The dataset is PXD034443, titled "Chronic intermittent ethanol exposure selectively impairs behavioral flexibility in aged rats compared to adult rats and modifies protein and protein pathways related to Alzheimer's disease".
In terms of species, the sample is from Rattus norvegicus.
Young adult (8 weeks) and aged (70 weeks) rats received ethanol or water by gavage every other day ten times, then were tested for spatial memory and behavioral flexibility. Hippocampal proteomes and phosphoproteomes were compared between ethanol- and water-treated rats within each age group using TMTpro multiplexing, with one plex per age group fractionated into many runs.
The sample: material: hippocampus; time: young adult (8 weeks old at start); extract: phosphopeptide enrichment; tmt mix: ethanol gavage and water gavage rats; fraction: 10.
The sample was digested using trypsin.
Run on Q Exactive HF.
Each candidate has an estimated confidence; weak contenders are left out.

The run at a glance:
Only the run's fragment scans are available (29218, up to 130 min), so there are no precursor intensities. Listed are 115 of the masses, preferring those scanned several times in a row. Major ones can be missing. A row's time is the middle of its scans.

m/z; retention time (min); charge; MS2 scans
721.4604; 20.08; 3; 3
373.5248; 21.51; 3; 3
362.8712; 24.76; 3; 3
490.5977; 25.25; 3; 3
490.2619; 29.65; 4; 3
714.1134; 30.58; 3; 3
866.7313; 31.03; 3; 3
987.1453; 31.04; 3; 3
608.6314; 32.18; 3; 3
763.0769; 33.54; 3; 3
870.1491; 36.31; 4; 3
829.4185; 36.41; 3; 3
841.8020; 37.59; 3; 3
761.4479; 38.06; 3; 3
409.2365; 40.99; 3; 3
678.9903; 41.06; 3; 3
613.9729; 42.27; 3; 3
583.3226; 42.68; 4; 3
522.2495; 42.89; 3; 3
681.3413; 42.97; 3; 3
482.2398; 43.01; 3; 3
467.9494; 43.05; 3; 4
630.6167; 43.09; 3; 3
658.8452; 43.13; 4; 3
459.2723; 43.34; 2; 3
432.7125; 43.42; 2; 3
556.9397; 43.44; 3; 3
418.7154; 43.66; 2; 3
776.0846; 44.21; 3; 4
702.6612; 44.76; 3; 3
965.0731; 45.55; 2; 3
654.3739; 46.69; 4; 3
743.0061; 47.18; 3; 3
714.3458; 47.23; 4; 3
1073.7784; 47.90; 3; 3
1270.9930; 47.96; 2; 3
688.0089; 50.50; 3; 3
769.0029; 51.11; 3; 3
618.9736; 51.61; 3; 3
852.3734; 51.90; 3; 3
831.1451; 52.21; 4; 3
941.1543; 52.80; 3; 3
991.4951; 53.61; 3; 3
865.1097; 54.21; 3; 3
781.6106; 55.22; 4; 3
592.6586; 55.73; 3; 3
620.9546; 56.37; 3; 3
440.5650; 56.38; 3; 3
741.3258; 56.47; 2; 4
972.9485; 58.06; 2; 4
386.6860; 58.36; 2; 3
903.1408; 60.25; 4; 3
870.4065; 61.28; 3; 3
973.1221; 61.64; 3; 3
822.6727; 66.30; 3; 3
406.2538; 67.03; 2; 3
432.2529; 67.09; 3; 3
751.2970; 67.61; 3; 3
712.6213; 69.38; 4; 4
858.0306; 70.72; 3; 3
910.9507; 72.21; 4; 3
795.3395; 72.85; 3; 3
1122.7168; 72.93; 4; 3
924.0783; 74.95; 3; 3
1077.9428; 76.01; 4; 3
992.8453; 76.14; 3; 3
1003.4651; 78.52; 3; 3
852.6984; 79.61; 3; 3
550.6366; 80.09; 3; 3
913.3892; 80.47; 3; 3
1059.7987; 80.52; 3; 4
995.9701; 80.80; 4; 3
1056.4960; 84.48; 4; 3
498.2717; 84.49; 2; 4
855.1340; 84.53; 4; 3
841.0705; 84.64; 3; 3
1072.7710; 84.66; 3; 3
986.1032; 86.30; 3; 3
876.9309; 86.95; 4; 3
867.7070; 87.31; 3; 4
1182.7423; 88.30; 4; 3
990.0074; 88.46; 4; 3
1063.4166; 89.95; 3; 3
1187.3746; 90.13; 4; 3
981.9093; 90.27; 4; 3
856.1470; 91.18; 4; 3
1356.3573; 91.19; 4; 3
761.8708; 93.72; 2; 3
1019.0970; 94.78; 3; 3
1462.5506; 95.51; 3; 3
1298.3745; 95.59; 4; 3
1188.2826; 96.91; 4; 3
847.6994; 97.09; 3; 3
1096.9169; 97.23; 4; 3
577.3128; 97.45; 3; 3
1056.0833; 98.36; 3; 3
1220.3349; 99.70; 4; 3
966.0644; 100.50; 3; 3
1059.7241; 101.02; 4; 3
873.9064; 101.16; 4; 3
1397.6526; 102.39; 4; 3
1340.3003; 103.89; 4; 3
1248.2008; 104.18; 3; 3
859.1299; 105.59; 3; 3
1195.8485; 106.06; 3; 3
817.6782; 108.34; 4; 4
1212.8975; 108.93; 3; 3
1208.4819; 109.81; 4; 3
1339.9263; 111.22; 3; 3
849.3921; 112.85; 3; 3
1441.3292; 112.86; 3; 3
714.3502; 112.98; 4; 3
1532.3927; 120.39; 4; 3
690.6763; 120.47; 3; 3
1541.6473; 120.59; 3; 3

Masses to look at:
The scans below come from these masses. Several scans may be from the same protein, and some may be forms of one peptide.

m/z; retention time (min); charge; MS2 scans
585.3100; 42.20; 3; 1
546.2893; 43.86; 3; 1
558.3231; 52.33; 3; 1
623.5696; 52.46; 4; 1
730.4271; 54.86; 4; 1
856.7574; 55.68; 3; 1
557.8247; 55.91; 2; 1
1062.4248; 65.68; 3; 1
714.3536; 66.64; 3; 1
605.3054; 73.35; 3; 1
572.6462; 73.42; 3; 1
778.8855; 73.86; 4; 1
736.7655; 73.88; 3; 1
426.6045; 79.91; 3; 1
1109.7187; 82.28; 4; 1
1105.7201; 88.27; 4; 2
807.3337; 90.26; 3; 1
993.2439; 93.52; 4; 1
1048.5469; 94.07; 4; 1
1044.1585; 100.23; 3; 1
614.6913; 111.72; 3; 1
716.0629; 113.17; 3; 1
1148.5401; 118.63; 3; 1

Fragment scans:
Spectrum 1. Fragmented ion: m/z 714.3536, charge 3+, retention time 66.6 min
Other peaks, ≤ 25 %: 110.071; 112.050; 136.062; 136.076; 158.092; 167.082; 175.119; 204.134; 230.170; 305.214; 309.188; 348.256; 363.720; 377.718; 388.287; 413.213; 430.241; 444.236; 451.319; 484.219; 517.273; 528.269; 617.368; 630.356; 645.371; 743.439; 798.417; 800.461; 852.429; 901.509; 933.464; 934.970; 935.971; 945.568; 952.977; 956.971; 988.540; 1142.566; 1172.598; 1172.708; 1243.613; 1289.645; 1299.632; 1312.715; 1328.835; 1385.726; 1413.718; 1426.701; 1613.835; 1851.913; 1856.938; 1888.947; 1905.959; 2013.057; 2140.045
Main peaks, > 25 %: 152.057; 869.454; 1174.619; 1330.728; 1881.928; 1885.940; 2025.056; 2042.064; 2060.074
Peaks accounted for: y1 (175.119) | y4 (430.241) | y5 (517.273) | y6 (630.356) | y7 (743.439) | y8 (800.461) | y9 (901.509) | y10 (988.540) | y11 (1174.619) | y12 (1289.645) | y13 (1426.701) | b5²⁺ (484.219) | y1-NH3 (158.092) | y4-NH3 (413.213) | b3-H3PO4 (617.368) | b3-H3PO4²⁺ (309.188) | b4-H3PO4²⁺ (377.718) | b5-H3PO4 (869.454) | b6-H3PO4²⁺ (528.269) | b7-H3PO4 (1142.566) | b8-H3PO4 (1243.613) | b10-H3PO4 (1413.718) | b12-H3PO4 (1613.835) | imm. H (110.071) | tag ion (305.214)
Putative peptide: (tmtpro)-RSS(ph)HDWSTGLLSPSAR - 0.50; (tmtpro)-RS(ph)SHDWSTGLLSPSAR - 0.45
These differ only in where the modification sits.

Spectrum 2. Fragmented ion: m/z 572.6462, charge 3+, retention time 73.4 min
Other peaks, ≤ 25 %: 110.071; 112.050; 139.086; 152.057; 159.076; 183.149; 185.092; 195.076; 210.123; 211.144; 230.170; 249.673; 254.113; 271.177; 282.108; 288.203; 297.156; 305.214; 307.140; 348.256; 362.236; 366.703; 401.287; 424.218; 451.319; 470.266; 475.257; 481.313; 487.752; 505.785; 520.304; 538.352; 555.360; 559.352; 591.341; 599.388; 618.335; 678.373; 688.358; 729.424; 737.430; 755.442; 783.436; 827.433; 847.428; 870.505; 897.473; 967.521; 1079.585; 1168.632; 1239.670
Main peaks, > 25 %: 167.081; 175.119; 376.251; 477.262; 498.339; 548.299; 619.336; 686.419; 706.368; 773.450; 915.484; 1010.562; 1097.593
Peaks accounted for: y1 (175.119) | y2 (288.203) | y3 (401.287) | y4 (498.339) | y4²⁺ (249.673) | y5 (599.388) | y6 (686.419) | y7 (773.450) | y8 (870.505) | y9²⁺ (470.266) | y10 (1010.562) | y10²⁺ (505.785) | y11 (1097.593) | y12 (1168.632) | y13 (1239.670) | b1 (362.236) | b2 (477.262) | b3 (548.299) | b4 (619.336) | b5 (706.368) | y2-NH3 (271.177) | y4-NH3 (481.313) | y7-H2O (755.442) | y11-H2O (1079.585) | b5-H2O (688.358) | a3 (520.304) | a4 (591.341) | a5 (678.373) | int(S(-h2o)P-CO) (139.086) | int(AS) (159.076) | int(S(-h2o)P) (167.081) | int(PL-CO) (183.149) | int(PS) (185.092) | int(PL) (211.144) | int(S(-h2o)PS) (254.113) | tag ion (305.214)
Putative peptide: (tmtpro)-GDAASAS(-h2o)PSSTPLIR - 0.85; something else - 0.15

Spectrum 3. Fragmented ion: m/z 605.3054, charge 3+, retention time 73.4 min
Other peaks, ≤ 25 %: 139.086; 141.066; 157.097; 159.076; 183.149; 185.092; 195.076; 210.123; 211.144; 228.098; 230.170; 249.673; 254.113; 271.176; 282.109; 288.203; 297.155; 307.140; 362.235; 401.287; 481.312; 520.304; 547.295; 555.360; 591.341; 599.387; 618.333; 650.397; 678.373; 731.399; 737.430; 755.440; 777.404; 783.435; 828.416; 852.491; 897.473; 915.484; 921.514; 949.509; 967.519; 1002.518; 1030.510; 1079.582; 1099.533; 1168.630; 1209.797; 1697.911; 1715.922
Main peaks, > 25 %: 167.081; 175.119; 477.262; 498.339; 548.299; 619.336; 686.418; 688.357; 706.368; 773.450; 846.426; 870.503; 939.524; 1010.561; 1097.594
Relative to scan 2, this peptide measures about 97.98 Da heavier. The peaks in common include that scan's y2, y3, y4, y4²⁺, y5, y6, y7 and y8.
Peaks accounted for: y1 (175.119) | y2 (288.203) | y3 (401.287) | y4 (498.339) | y4²⁺ (249.673) | y5 (599.387) | y6 (686.418) | y7 (773.450) | y8 (870.503) | b1 (362.235) | b2 (477.262) | b3 (548.299) | b4 (619.336) | b5 (706.368) | b6 (777.404) | y2-NH3 (271.176) | y4-NH3 (481.312) | y7-H2O (755.440) | y8-H2O (852.491) | y9-H3PO4 (939.524) | y10-H3PO4 (1010.561) | y11-H3PO4 (1097.594) | y12-H3PO4 (1168.630) | b5-H2O (688.357) | b7-H3PO4 (846.426) | b9-H3PO4 (1030.510) | a3 (520.304) | a4 (591.341) | a5 (678.373) | int(AS-H2O) (141.066) | int(PS-CO) (157.097) | int(AS) (159.076) | int(PS-H2O) (167.081) | int(PL-CO) (183.149) | int(PS) (185.092) | int(PL) (211.144)
Putative peptide: (tmtpro)-GDAASAS(ph)PSSTPLIR - 0.99

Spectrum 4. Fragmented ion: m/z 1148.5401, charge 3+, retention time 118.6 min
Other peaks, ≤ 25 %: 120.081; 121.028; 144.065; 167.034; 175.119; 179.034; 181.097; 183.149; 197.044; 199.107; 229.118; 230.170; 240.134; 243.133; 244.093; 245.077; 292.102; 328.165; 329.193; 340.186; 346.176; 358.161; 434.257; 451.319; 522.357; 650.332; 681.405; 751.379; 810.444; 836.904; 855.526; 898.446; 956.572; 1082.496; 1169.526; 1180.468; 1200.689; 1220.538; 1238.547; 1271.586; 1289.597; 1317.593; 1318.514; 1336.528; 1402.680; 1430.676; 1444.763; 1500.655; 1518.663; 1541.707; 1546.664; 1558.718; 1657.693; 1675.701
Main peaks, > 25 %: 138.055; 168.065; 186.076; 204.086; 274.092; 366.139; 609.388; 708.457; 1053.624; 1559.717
Peaks accounted for: y1 (451.319) | y2 (522.357) | y3 (609.388) | y4 (708.457) | y5 (855.526) | y6 (956.572) | y7 (1053.624) | y8 (1200.689) | y10 (1444.763) | b1 (434.257) | b3 (650.332) | b4 (751.379) | b5 (898.446) | b7 (1180.468) | b7-H3PO4 (1082.496) | b8-H3PO4 (1169.526) | b9-H3PO4 (1336.528) | b11-H3PO4 (1546.664) | b12-H3PO4 (1675.701) | int(FPT-H2O) (328.165) | int(PIE) (340.186) | int(FPT) (346.176) | int(IDE) (358.161) | imm. F (120.081)
Putative peptide: (tmtpro)-ESETFS(ph)DSS(ph)PIEIIDEFPTFVSAK(tmtpro) - 0.95

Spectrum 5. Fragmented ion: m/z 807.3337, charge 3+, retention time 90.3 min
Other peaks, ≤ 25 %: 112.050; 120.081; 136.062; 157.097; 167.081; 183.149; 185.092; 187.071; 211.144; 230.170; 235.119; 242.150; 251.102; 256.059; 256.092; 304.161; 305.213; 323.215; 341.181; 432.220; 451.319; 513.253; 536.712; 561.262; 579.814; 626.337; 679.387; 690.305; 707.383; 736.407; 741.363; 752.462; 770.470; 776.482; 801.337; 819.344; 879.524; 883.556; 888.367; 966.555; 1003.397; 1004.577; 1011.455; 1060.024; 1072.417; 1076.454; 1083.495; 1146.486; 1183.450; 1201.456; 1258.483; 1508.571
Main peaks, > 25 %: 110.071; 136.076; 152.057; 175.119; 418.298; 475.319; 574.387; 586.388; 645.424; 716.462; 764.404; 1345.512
Peaks accounted for: y1 (175.119) | y2 (304.161) | y3 (432.220) | y4 (561.262) | y5 (690.305) | y6 (819.344) | b2 (475.319) | b3 (574.387) | b4 (645.424) | b5 (716.462) | b6 (879.524) | b7 (966.555) | y7-H3PO4 (888.367) | y8-H3PO4 (1003.397) | int(VAA) (242.150) | imm. Y (136.076) | tag ion (305.213)
Putative peptide: (tmtpro)-GLVAAYSGES(ph)DS(ph)EEEQER - 0.90

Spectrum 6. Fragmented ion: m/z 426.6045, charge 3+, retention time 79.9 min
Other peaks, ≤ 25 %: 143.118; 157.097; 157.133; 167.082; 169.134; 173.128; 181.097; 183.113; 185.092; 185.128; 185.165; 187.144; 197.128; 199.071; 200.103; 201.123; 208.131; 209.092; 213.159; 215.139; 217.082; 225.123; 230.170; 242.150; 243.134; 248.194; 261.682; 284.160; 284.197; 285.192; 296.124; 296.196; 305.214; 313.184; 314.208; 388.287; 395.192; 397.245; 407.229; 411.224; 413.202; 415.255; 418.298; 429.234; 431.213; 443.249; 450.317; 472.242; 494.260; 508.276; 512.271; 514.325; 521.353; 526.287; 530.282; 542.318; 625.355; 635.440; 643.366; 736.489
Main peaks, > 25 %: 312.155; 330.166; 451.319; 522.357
Peaks accounted for: y1 (451.319) | y2 (522.357) | y2²⁺ (261.682) | y3 (635.440) | y4 (736.489) | b2 (201.123) | b3 (330.166) | b4 (443.249) | b5 (542.318) | b6 (643.366) | b2-H2O (183.113) | b3-H2O (312.155) | b6-H2O (625.355) | a2 (173.128) | a4 (415.255) | a5 (514.325) | int(LA-CO) (157.133) | int(LA) (185.128) | int(IV-CO) (185.165) | int(TL-CO) (187.144) | int(TL-H2O) (197.128) | int(SE-H2O) (199.071) | int(IV) (213.159) | int(TL) (215.139) | int(SE) (217.082) | int(EI-H2O) (225.123) | int(EI) (243.134) | int(IVT-H2O) (296.196) | int(IVT) (314.208) | int(SEIV) (429.234) | tag ion (305.214)
Putative peptide: LSEIVTLAK(tmtpro) - 0.99

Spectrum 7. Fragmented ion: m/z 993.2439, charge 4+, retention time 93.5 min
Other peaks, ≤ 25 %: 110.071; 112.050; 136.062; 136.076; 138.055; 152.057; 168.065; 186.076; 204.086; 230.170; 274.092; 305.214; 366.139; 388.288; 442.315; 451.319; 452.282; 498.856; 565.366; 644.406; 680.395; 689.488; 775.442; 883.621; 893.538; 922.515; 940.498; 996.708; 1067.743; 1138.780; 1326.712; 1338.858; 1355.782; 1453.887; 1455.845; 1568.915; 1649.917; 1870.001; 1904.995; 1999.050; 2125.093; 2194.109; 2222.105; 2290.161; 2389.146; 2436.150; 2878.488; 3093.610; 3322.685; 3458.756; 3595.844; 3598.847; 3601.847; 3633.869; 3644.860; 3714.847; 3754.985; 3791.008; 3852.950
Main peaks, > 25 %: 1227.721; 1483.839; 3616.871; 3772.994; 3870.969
Peaks accounted for: y1 (451.319) | y2 (883.621) | y2²⁺ (442.315) | y3 (996.708) | y3²⁺ (498.856) | y4 (1067.743) | y5 (1138.780) | y7 (1338.858) | y8 (1453.887) | y9 (1568.915) | y12 (1870.001) | y13 (1999.050) | b1 (452.282) | b2 (565.366) | b3 (680.395) | b5 (1227.721) | b6 (1355.782) | b7 (1483.839) | y15-H3PO4 (2125.093) | y17-H3PO4 (2389.146) | b9-H3PO4 (1649.917) | a7 (1455.845) | tag ion (305.214)
Putative peptide: (tmtpro)-FIDK(tmtpro)DQQPS(ph)GS(ph)EGEDDDAEAALK(tmtpro)K(tmtpro) - 0.99

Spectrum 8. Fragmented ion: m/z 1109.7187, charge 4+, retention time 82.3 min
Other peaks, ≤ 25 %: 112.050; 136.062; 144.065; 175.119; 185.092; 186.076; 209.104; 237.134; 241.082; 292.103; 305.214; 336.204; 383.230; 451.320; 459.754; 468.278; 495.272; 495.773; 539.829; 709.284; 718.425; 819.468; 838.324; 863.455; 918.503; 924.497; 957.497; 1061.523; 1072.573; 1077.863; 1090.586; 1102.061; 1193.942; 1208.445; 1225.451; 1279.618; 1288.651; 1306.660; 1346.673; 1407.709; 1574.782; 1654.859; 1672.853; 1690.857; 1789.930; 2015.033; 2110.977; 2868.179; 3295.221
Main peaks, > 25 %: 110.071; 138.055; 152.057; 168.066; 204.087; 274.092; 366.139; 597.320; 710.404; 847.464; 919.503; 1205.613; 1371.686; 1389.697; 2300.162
Peaks accounted for: y1 (175.119) | y5 (709.284) | y6 (838.324) | y9 (1225.451) | b1 (468.278) | b2 (597.320) | b3 (710.404) | b4 (847.464) | b5 (918.503) | b5²⁺ (459.754) | b6²⁺ (495.272) | b7 (1090.586) | b8 (1205.613) | b9 (1306.660) | b10 (1407.709) | b13 (1690.857) | b14 (1789.930) | b7-H2O (1072.573) | b9-H2O (1288.651) | b10-H2O (1389.697) | b13-H2O (1672.853) | a4 (819.468) | int(PS) (185.092) | int(HA) (209.104) | int(VH) (237.134) | int(VVH) (336.204) | int(PSVV) (383.230) | imm. H (110.071) | tag ion (305.214) | b6²⁺+i (495.773)
Putative peptide: (tmtpro)-YELHAATDTTPSVVVHVC(cam)ES(ph)DQEEEEEEEEEM(ox)ER - 0.90

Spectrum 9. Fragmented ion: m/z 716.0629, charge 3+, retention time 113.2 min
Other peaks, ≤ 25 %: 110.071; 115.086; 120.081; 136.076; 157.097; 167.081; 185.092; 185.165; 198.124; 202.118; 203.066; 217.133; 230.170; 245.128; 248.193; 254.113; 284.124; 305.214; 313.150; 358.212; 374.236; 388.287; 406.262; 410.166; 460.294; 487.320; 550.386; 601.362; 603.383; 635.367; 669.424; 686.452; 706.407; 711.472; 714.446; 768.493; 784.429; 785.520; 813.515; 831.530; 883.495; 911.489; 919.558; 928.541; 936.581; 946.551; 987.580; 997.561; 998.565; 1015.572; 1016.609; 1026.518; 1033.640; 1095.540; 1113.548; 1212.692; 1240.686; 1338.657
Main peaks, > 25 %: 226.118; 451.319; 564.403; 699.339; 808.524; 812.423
Peaks accounted for: y1 (451.319) | y2 (564.403) | y3 (711.472) | y4 (808.524) | y5 (936.581) | y6 (1033.640) | b3 (699.339) | b4 (812.423) | b5 (911.489) | b6 (1026.518) | b7 (1113.548) | b9 (1338.657) | y5-NH3 (919.558) | y6-NH3 (1016.609) | b2-H3PO4 (487.320) | b3-H3PO4 (601.362) | b4-H3PO4 (714.446) | b5-H3PO4 (813.515) | b6-H3PO4 (928.541) | b7-H3PO4 (1015.572) | b7-H2O (1095.540) | b9-H3PO4 (1240.686) | a4 (784.429) | a5 (883.495) | int(SP-CO) (157.097) | int(SP-H2O) (167.081) | int(SP) (185.092) | int(PQ-CO) (198.124) | int(DS) (203.066) | int(PF-CO) (217.133) | int(PQ) (226.118) | int(PF) (245.128) | int(SPQ) (313.150) | int(PFL) (358.212) | imm. F (120.081) | tag ion (305.214)
Putative peptide: (tmtpro)-S(ph)LNLVDSPQPFLK(tmtpro) - 0.99

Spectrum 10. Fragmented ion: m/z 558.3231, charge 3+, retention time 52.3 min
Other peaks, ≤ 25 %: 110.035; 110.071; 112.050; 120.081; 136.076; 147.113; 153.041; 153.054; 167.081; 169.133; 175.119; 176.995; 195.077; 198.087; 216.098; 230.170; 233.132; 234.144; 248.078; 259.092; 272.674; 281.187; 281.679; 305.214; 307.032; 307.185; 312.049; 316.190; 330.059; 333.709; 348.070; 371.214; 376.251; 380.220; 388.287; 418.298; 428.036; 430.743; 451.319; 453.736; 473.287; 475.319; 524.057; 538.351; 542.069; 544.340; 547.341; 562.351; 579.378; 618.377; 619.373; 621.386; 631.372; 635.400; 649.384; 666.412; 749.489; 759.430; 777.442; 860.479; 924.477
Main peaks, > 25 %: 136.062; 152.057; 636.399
Peaks accounted for: y1 (451.319) | y2 (579.378) | y3 (636.399) | y4 (749.489) | b1 (376.251) | b2 (475.319) | b3 (562.351) | b4 (649.384) | b5 (777.442) | b6 (924.477) | y2-NH3²⁺ (281.679) | y3-NH3 (619.373) | b3-H2O (544.340) | b4-H2O (631.372) | b5-H2O (759.430) | b6-CH4SO (860.479) | a4 (621.386) | tag ion (305.214)
Putative peptide: (tmtpro)-AVSSQM(ox)IGQK(tmtpro) - 0.99

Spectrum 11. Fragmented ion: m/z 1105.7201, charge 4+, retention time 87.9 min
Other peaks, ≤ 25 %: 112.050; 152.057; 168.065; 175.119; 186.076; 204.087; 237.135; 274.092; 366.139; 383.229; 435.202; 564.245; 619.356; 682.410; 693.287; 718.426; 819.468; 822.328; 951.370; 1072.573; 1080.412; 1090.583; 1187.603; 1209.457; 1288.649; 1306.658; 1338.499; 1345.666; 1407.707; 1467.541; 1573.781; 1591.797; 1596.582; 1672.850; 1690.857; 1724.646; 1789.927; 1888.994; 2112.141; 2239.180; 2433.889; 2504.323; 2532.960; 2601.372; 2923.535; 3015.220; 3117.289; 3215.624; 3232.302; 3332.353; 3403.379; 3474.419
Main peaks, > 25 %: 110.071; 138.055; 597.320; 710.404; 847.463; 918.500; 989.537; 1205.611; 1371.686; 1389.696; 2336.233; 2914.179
Compared with scan 8, the neutral mass is about 15.99 Da lighter. The peaks in common include scan 8's b5, b7, b8, b9, b10, b13, b14 and y1. Moved by the same mass: that scan's y5 to 693.287, y6 to 822.328, y9 to 1209.457.
Peaks accounted for: y1 (175.119) | y3 (435.202) | y4 (564.245) | y5 (693.287) | y6 (822.328) | y7 (951.370) | y8 (1080.412) | y9 (1209.457) | y10 (1338.499) | y11 (1467.541) | y12 (1596.582) | y13 (1724.646) | b2 (597.320) | b3 (710.404) | b4 (847.463) | b5 (918.500) | b6 (989.537) | b7 (1090.583) | b8 (1205.611) | b9 (1306.658) | b10 (1407.707) | b12 (1591.797) | b13 (1690.857) | b14 (1789.927) | b15 (1888.994) | y19-H3PO4 (2433.889) | y20-H3PO4 (2532.960) | y26-H3PO4 (3117.289) | y27-H3PO4 (3232.302) | b7-H2O (1072.573) | b8-H2O (1187.603) | b9-H2O (1288.649) | b10-H2O (1389.696) | b12-H2O (1573.781) | b13-H2O (1672.850) | a3 (682.410) | a4 (819.468) | int(VH) (237.135) | int(PSVV) (383.229) | int(PSVVVH) (619.356) | imm. H (110.071)
Putative peptide: (tmtpro)-YELHAATDTTPSVVVHVC(cam)ES(ph)DQEEEEEEEEEMER - 0.99

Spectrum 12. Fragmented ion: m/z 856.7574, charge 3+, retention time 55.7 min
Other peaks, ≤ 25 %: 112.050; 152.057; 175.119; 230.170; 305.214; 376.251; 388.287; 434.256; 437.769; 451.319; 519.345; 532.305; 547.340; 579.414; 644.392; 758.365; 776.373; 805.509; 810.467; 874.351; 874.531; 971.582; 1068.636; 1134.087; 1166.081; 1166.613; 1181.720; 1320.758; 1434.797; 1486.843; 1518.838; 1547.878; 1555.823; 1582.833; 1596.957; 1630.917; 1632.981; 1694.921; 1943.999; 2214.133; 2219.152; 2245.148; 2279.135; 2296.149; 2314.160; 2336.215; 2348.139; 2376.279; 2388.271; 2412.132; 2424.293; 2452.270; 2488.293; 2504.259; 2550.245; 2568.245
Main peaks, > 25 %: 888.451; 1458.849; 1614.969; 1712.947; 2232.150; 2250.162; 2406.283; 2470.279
Peaks accounted for: y1 (175.119) | y10 (888.451) | y11 (1320.758) | y12 (1434.797) | y13 (1547.878) | y14 (1694.921) | b1 (376.251) | b5 (874.351) | y14-CH4SO (1630.917) | b3-H3PO4 (532.305) | b5-H3PO4 (776.373) | b9-H3PO4 (1582.833) | parent (2568.245) | tag ion (305.214)
Putative peptide: (tmtpro)-ASS(ph)EDM(ox)LNK(tmtpro)PGSASSGVAR - 0.50; (tmtpro)-AS(ph)SEDM(ox)LNK(tmtpro)PGSASSGVAR - 0.40
These differ only in where the modification sits.

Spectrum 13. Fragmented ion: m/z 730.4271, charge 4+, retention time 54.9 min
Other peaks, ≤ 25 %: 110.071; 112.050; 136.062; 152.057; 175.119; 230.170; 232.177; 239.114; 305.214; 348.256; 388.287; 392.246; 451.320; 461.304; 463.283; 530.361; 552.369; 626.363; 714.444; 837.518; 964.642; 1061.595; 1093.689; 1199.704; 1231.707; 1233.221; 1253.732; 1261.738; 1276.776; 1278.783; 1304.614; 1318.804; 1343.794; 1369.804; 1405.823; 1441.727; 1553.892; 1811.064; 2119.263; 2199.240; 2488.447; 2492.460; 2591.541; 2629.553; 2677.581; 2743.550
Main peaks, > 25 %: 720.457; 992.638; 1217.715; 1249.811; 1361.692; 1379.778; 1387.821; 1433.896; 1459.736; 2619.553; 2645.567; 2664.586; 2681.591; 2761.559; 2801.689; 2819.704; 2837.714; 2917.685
Peaks accounted for: y1 (451.320) | y2 (552.369) | y4 (720.457) | y6 (1249.811) | y8 (1433.896) | b1 (392.246) | b2 (463.283) | b4 (992.638) | b7 (1318.804) | b12 (2199.240) | b8-H3PO4 (1387.821) | a4 (964.642) | int(PSPK(tmtpro)) (714.444) | tag ion (305.214)
Putative peptide: (tmtpro)-SAPK(tmtpro)PQTS(ph)PSPK(tmtpro)PATK(tmtpro) - 0.80; (tmtpro)-SAPK(tmtpro)PQTSPS(ph)PK(tmtpro)PATK(tmtpro) - 0.15
These differ only in where the modification sits.

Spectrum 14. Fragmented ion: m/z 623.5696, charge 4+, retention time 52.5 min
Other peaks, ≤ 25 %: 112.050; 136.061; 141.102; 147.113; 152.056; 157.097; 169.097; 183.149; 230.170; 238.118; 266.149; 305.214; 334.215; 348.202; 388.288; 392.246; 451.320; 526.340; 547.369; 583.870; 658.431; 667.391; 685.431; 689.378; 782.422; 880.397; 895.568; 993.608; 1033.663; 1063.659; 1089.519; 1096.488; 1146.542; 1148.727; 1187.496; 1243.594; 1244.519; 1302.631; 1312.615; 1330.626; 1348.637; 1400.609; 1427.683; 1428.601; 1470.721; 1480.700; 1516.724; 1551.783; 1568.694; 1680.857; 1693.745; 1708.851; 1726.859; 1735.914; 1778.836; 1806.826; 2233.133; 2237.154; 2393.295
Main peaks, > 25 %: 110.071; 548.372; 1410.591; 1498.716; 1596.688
Peaks accounted for: y1 (451.320) | y2 (548.372) | y3 (685.431) | y5 (895.568) | y7 (1063.659) | b4 (880.397) | b6 (1187.496) | b7 (1244.519) | b9 (1428.601) | b11 (1596.688) | b12 (1693.745) | b13 (1806.826) | b3-H3PO4 (667.391) | b4-H3PO4 (782.422) | b6-H3PO4 (1089.519) | b7-H3PO4 (1146.542) | b8-H3PO4 (1243.594) | b9-H3PO4 (1330.626) | b9-H2O (1410.591) | b10-H3PO4 (1427.683) | b11-H3PO4 (1498.716) | b13-H3PO4 (1708.851) | a9 (1400.609) | a11 (1568.694) | a13 (1778.836) | int(PA-CO) (141.102) | int(PA) (169.097) | int(PAP) (266.149) | int(PLH) (348.202) | imm. H (110.071) | tag ion (305.214)
Putative peptide: (tmtpro)-RHS(ph)DFC(cam)GPSPAPLHPK(tmtpro) - 0.99

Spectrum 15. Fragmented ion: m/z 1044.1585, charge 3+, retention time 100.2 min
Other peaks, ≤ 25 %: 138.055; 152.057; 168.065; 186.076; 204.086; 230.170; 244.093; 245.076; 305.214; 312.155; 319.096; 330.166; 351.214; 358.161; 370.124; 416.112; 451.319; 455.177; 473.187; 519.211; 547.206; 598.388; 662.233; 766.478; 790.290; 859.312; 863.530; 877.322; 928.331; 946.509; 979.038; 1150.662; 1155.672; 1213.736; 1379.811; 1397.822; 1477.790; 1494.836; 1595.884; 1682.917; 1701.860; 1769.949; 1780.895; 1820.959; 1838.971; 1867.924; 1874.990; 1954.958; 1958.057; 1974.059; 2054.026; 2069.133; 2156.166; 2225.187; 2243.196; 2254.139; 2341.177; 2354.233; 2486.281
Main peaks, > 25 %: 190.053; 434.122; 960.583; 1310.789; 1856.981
Peaks accounted for: y1 (451.319) | y2 (598.388) | y4 (766.478) | y5 (863.530) | y6 (960.583) | y8 (1213.736) | y9 (1310.789) | y10 (1477.790) | y13 (1780.895) | y14 (1867.924) | y15 (1954.958) | y16 (2054.026) | y18 (2254.139) | y19 (2341.177) | b1 (190.053) | b2 (319.096) | b3 (434.122) | b4 (547.206) | b5 (662.233) | b6 (790.290) | b7 (877.322) | y10-H3PO4 (1379.811) | y11-H3PO4 (1494.836) | y12-H3PO4 (1595.884) | y13-H3PO4 (1682.917) | y14-H3PO4 (1769.949) | y15-H3PO4 (1856.981) | y17-H3PO4 (2069.133) | y18-H3PO4 (2156.166) | y19-H3PO4 (2243.196) | y21-H3PO4 (2486.281) | b3-CH4SO (370.124) | b3-H2O (416.112) | b7-H2O (859.312) | a4 (519.211) | int(DQ) (244.093) | int(ED) (245.076) | int(PPR) (351.214) | int(EDI) (358.161) | int(EDID) (473.187) | tag ion (305.214)
Putative peptide: (ac)-M(ox)EDIDQSSLVSSSTDS(ph)PPRPPPAFK(tmtpro) - 0.98

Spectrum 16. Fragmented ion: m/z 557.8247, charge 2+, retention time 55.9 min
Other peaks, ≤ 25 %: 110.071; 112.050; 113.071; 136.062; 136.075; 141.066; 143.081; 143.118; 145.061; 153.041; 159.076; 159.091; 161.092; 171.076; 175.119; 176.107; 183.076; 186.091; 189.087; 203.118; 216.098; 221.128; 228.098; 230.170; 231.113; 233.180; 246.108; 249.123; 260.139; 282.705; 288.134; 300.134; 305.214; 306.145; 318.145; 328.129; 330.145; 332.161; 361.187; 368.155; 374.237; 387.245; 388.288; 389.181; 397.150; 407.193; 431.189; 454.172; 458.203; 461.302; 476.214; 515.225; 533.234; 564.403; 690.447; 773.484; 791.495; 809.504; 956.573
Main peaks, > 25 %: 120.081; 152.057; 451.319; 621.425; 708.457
Peaks accounted for: y1 (451.319) | y2 (564.403) | y3 (621.425) | y4 (708.457) | y5 (809.504) | y6 (956.573) | b2 (159.076) | b3 (306.145) | b4 (407.193) | y4-H2O (690.447) | y5-H2O (791.495) | b2-H2O (141.066) | b3-H2O (288.134) | b4-H2O (389.181) | b5-H2O (476.214) | b6-H2O (533.234) | int(SG) (145.061) | int(TS-CO) (161.092) | int(TS-H2O) (171.076) | int(TS) (189.087) | int(TF-CO) (221.128) | int(TSG-H2O) (228.098) | int(TF-H2O) (231.113) | int(TSG) (246.108) | int(TF) (249.123) | imm. F (120.081) | tag ion (305.214)
Putative peptide: GTFTSGLK(tmtpro) - 0.99

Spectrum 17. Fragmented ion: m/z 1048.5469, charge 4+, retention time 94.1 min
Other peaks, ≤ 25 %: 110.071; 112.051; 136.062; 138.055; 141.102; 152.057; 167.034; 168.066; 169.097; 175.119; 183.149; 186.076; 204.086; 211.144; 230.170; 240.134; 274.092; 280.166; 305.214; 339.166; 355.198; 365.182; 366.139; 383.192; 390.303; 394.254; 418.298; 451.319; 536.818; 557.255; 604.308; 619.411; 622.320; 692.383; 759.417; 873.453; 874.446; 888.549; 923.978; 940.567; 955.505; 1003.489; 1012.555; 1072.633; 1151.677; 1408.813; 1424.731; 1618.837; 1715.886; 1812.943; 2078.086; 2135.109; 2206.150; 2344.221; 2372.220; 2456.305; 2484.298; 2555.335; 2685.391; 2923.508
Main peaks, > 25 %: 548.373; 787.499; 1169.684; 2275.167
Peaks accounted for: y1 (451.319) | y2 (548.373) | y3 (619.411) | y5 (787.499) | y5²⁺ (394.254) | y6 (888.549) | y8 (1072.633) | y8²⁺ (536.818) | y9 (1169.684) | y12 (1408.813) | b1 (418.298) | b4 (759.417) | b5 (874.446) | b6 (1003.489) | b10 (1424.731) | b12 (1618.837) | b13 (1715.886) | b14 (1812.943) | b15²⁺ (955.505) | b17 (2078.086) | b18 (2135.109) | b19 (2206.150) | y9-H2O (1151.677) | y24-H2O (2555.335) | b20-H3PO4 (2275.167) | b21-H3PO4 (2372.220) | b24-H3PO4 (2685.391) | a1 (390.303) | int(PA-CO) (141.102) | int(PA) (169.097) | int(PL-CO) (183.149) | int(PL) (211.144) | int(PAA) (240.134) | int(PPST) (383.192) | tag ion (305.214)
Putative peptide: (tmtpro)-LPEDDEPPARPPPPPPAGAS(ph)PLAEPAAPPSTPAAPK(tmtpro) - 0.99

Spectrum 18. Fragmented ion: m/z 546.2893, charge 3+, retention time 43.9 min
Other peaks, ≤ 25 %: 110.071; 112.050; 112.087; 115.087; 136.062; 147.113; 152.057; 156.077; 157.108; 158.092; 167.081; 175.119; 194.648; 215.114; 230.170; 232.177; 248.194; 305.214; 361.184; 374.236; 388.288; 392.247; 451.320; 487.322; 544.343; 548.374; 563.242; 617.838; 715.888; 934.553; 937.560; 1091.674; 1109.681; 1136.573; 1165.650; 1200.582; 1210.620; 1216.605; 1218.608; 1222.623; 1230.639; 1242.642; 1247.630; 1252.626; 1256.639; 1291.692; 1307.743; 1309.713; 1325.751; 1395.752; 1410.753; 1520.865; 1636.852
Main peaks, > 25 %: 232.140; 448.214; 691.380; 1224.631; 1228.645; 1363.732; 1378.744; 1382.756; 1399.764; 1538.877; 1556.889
Peaks accounted for: y1 (175.119) | y2 (232.140) | y3 (361.184) | y4 (448.214) | y5 (563.242) | y8 (1165.650) | y1-H2O (157.108) | y1-NH3 (158.092) | y2-NH3 (215.114) | b2-H3PO4 (487.322) | b3-H3PO4 (544.343) | b5-H3PO4 (1091.674) | b7-H3PO4 (1307.743) | parent (1636.852) | imm. R-NH3 (112.087) | tag ion (305.214)
Putative peptide: (tmtpro)-S(ph)LGK(tmtpro)DSEGR - 0.90

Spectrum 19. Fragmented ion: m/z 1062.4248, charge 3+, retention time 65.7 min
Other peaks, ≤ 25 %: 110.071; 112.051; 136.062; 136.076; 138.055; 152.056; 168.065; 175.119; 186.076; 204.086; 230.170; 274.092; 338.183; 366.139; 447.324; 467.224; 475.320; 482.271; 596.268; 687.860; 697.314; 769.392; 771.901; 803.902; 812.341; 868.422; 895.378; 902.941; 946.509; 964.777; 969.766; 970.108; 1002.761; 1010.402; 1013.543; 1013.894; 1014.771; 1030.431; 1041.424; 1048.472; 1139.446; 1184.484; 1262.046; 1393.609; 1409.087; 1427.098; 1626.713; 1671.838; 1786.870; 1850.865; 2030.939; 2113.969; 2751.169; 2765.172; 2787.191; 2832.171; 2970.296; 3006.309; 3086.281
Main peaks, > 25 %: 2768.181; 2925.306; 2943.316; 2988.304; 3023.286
Peaks accounted for: y1 (175.119) | y2 (338.183) | y3 (467.224) | y4 (596.268) | y5 (697.314) | y6 (812.341) | b2 (475.320) | b7²⁺ (482.271) | b11²⁺ (687.860) | b12²⁺ (769.392) | y7-H3PO4 (895.378) | y8-H3PO4 (1010.402) | y9-H3PO4 (1139.446) | b7-NH3 (946.509) | b13-H3PO4²⁺ (803.902) | b14-H3PO4²⁺ (868.422) | b15-H3PO4 (1850.865) | a2 (447.324) | imm. Y (136.076)
Putative peptide: (tmtpro)-GLM(ox)AGGRPEGQYS(ph)EDEDT(ph)DTEEYR - 0.99

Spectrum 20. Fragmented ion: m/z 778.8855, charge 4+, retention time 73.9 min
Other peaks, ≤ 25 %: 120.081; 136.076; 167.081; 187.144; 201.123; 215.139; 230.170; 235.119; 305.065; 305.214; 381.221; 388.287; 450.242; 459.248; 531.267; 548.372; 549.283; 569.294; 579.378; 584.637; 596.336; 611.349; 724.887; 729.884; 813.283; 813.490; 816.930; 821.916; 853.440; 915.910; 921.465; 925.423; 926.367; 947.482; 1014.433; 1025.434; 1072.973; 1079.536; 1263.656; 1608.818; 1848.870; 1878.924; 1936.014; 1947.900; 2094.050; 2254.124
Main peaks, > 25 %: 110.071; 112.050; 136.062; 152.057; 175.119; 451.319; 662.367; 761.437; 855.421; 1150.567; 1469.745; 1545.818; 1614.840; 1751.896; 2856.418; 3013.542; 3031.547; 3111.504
Peaks accounted for: y1 (175.119) | y8²⁺ (596.336) | y10²⁺ (724.887) | y11 (1545.818) | y20³⁺ (855.421) | b2 (549.283) | b3 (662.367) | b4 (761.437) | b5 (921.465) | b7 (1079.536) | b8 (1150.567) | b9 (1263.656) | y12-H3PO4 (1614.840) | y13-H3PO4 (1751.896) | y15-H3PO4 (1936.014) | y18-H3PO4 (2254.124) | b2-H2O (531.267) | b11-H3PO4 (1469.745) | int(HS(ph)) (305.065) | imm. H (110.071) | tag ion (305.214)
Putative peptide: (tmtpro)-EDLVC(cam)SAALHS(ph)PQESPVGK(tmtpro)EDR - 0.99

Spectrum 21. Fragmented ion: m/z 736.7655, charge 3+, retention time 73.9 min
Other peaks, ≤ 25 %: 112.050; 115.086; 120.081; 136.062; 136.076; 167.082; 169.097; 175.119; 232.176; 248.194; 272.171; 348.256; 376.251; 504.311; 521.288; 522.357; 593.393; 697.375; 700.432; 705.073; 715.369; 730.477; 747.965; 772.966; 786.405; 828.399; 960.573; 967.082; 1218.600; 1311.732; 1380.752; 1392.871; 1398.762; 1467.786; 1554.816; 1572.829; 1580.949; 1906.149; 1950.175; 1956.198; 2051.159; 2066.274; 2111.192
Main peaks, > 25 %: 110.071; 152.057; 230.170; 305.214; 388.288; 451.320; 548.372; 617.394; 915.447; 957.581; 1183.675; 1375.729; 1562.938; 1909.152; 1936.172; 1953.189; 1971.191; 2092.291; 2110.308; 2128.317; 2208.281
Peaks accounted for: y1 (451.320) | y2 (548.372) | y3 (715.369) | b1 (376.251) | b2 (504.311) | b3 (617.394) | b4 (730.477) | b6 (960.573) | b7 (1392.871) | b9-H3PO4 (1562.938) | a1 (348.256) | parent (2208.281) | tag ion (305.214)
Putative peptide: (tmtpro)-AQIITEK(tmtpro)TS(ph)PK(tmtpro) - 0.98

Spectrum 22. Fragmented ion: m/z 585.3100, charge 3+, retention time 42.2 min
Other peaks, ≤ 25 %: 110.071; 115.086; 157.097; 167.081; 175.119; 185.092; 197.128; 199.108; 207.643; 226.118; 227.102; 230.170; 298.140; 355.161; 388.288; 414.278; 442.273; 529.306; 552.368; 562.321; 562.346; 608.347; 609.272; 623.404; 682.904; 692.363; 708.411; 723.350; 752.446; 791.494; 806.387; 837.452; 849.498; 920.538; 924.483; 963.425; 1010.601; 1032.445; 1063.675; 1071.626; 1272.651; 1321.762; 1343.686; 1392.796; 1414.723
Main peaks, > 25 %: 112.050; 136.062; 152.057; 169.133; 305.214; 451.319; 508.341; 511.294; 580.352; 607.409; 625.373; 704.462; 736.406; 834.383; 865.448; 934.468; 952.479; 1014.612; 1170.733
Peaks accounted for: y1 (451.319) | y2 (508.341) | y3 (607.409) | y4 (704.462) | y5 (791.494) | y6 (920.538) | b1 (442.273) | b2 (609.272) | b4 (834.383) | b5 (963.425) | b2-H3PO4 (511.294) | b3-H3PO4 (608.347) | b4-H3PO4 (736.406) | b5-H3PO4 (865.448) | b6-H3PO4 (952.479) | b6-H2O (1032.445) | a1 (414.278) | a4 (806.387) | int(VG) (157.097) | int(SP-H2O) (167.081) | int(PV-CO) (169.133) | int(SP) (185.092) | int(PV) (197.128) | int(PQ) (226.118) | int(PQE) (355.161) | imm. H (110.071) | tag ion (305.214)
Putative peptide: (tmtpro)-HS(ph)PQESPVGK(tmtpro) - 0.99

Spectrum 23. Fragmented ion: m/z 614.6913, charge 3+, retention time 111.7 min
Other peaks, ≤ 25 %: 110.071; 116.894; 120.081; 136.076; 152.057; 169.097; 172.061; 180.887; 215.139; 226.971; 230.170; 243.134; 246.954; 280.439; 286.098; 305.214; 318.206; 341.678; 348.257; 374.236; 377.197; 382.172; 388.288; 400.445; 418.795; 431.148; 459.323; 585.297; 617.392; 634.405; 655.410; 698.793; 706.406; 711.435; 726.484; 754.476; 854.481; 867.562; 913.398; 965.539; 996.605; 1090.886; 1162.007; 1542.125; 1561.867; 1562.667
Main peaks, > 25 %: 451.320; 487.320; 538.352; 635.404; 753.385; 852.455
Peaks accounted for: y1 (451.320) | y2 (538.352) | y3 (635.404) | y3²⁺ (318.206) | b2 (585.297) | b4 (753.385) | b5 (852.455) | b6 (965.539) | y3-H2O (617.392) | b2-H3PO4 (487.320) | b4-H3PO4 (655.410) | b5-H3PO4 (754.476) | b6-H3PO4 (867.562) | b7-H3PO4 (996.605) | int(PA) (169.097) | int(LE-CO) (215.139) | int(LE) (243.134) | tag ion (305.214)
Putative peptide: (tmtpro)-S(ph)IPAVLEIPSK(tmtpro) - 0.99

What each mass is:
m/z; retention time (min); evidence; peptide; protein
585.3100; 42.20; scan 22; (tmtpro)-HS(ph)PQESPVGK(tmtpro); Rtn4
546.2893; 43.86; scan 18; (tmtpro)-S(ph)LGK(tmtpro)DSEGR; Rtn4
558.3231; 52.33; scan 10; (tmtpro)-AVSSQM(ox)IGQK(tmtpro); Sucla2
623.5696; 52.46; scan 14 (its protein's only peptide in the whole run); (tmtpro)-RHS(ph)DFC(cam)GPSPAPLHPK(tmtpro); Mark4 (rests on one peptide)
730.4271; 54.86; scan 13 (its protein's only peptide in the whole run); (tmtpro)-SAPK(tmtpro)PQTS(ph)PSPK(tmtpro)PATK(tmtpro) (site uncertain); Cap1 (rests on one peptide)
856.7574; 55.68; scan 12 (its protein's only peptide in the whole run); (tmtpro)-ASS(ph)EDM(ox)LNK(tmtpro)PGSASSGVAR (site uncertain); Specc1 (rests on one peptide)
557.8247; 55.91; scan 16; GTFTSGLK(tmtpro); Sucla2
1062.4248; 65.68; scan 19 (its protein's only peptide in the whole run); (tmtpro)-GLM(ox)AGGRPEGQYS(ph)EDEDT(ph)DTEEYR; Ric8a (rests on one peptide)
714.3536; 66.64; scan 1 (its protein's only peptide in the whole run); (tmtpro)-RSS(ph)HDWSTGLLSPSAR (site uncertain); Sphkap (rests on one peptide)
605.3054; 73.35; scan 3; (tmtpro)-GDAASAS(ph)PSSTPLIR; Skic2
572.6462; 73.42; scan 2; (tmtpro)-GDAASAS(-h2o)PSSTPLIR; Skic2
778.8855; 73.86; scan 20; (tmtpro)-EDLVC(cam)SAALHS(ph)PQESPVGK(tmtpro)EDR; Rtn4
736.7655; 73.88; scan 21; (tmtpro)-AQIITEK(tmtpro)TS(ph)PK(tmtpro); Rtn4
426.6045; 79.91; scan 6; LSEIVTLAK(tmtpro); Sucla2
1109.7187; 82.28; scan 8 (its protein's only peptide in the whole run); (tmtpro)-YELHAATDTTPSVVVHVC(cam)ES(ph)DQEEEEEEEEEM(ox)ER; Rcan1 (rests on one peptide)
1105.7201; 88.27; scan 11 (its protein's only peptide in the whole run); (tmtpro)-YELHAATDTTPSVVVHVC(cam)ES(ph)DQEEEEEEEEEMER; Rcan1 (rests on one peptide)
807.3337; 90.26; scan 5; (tmtpro)-GLVAAYSGES(ph)DS(ph)EEEQER; Rbm10
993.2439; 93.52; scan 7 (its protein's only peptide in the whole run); (tmtpro)-FIDK(tmtpro)DQQPS(ph)GS(ph)EGEDDDAEAALK(tmtpro)K(tmtpro); THUMP domain containing 1 (A0ABK0LET2) (rests on one peptide)
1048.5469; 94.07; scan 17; (tmtpro)-LPEDDEPPARPPPPPPAGAS(ph)PLAEPAAPPSTPAAPK(tmtpro); Rtn4
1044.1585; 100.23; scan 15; (ac)-M(ox)EDIDQSSLVSSSTDS(ph)PPRPPPAFK(tmtpro); Rtn4
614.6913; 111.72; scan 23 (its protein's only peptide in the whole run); (tmtpro)-S(ph)IPAVLEIPSK(tmtpro); Atp6v1f (rests on one peptide)
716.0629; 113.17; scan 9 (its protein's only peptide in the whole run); (tmtpro)-S(ph)LNLVDSPQPFLK(tmtpro); Phka2 (rests on one peptide)
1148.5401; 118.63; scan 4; (tmtpro)-ESETFS(ph)DSS(ph)PIEIIDEFPTFVSAK(tmtpro); Rtn4

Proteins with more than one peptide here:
- Scans 4, 15, 17, 18, 20, 21 and 22: 7 peptides of Reticulon-4 (Rtn4, Q9JK11). These scans cover residues 1-25, 130-165, 319-340, 412-420, 480-490 and 829-852 of its 1163 residues.
- Scans 6, 10 and 16: 3 peptides of Succinate--CoA ligase [ADP-forming] subunit beta, mitochondrial (Sucla2, F1LM47). These scans cover residues 94-101, 115-124 and 428-436 of its 448 residues.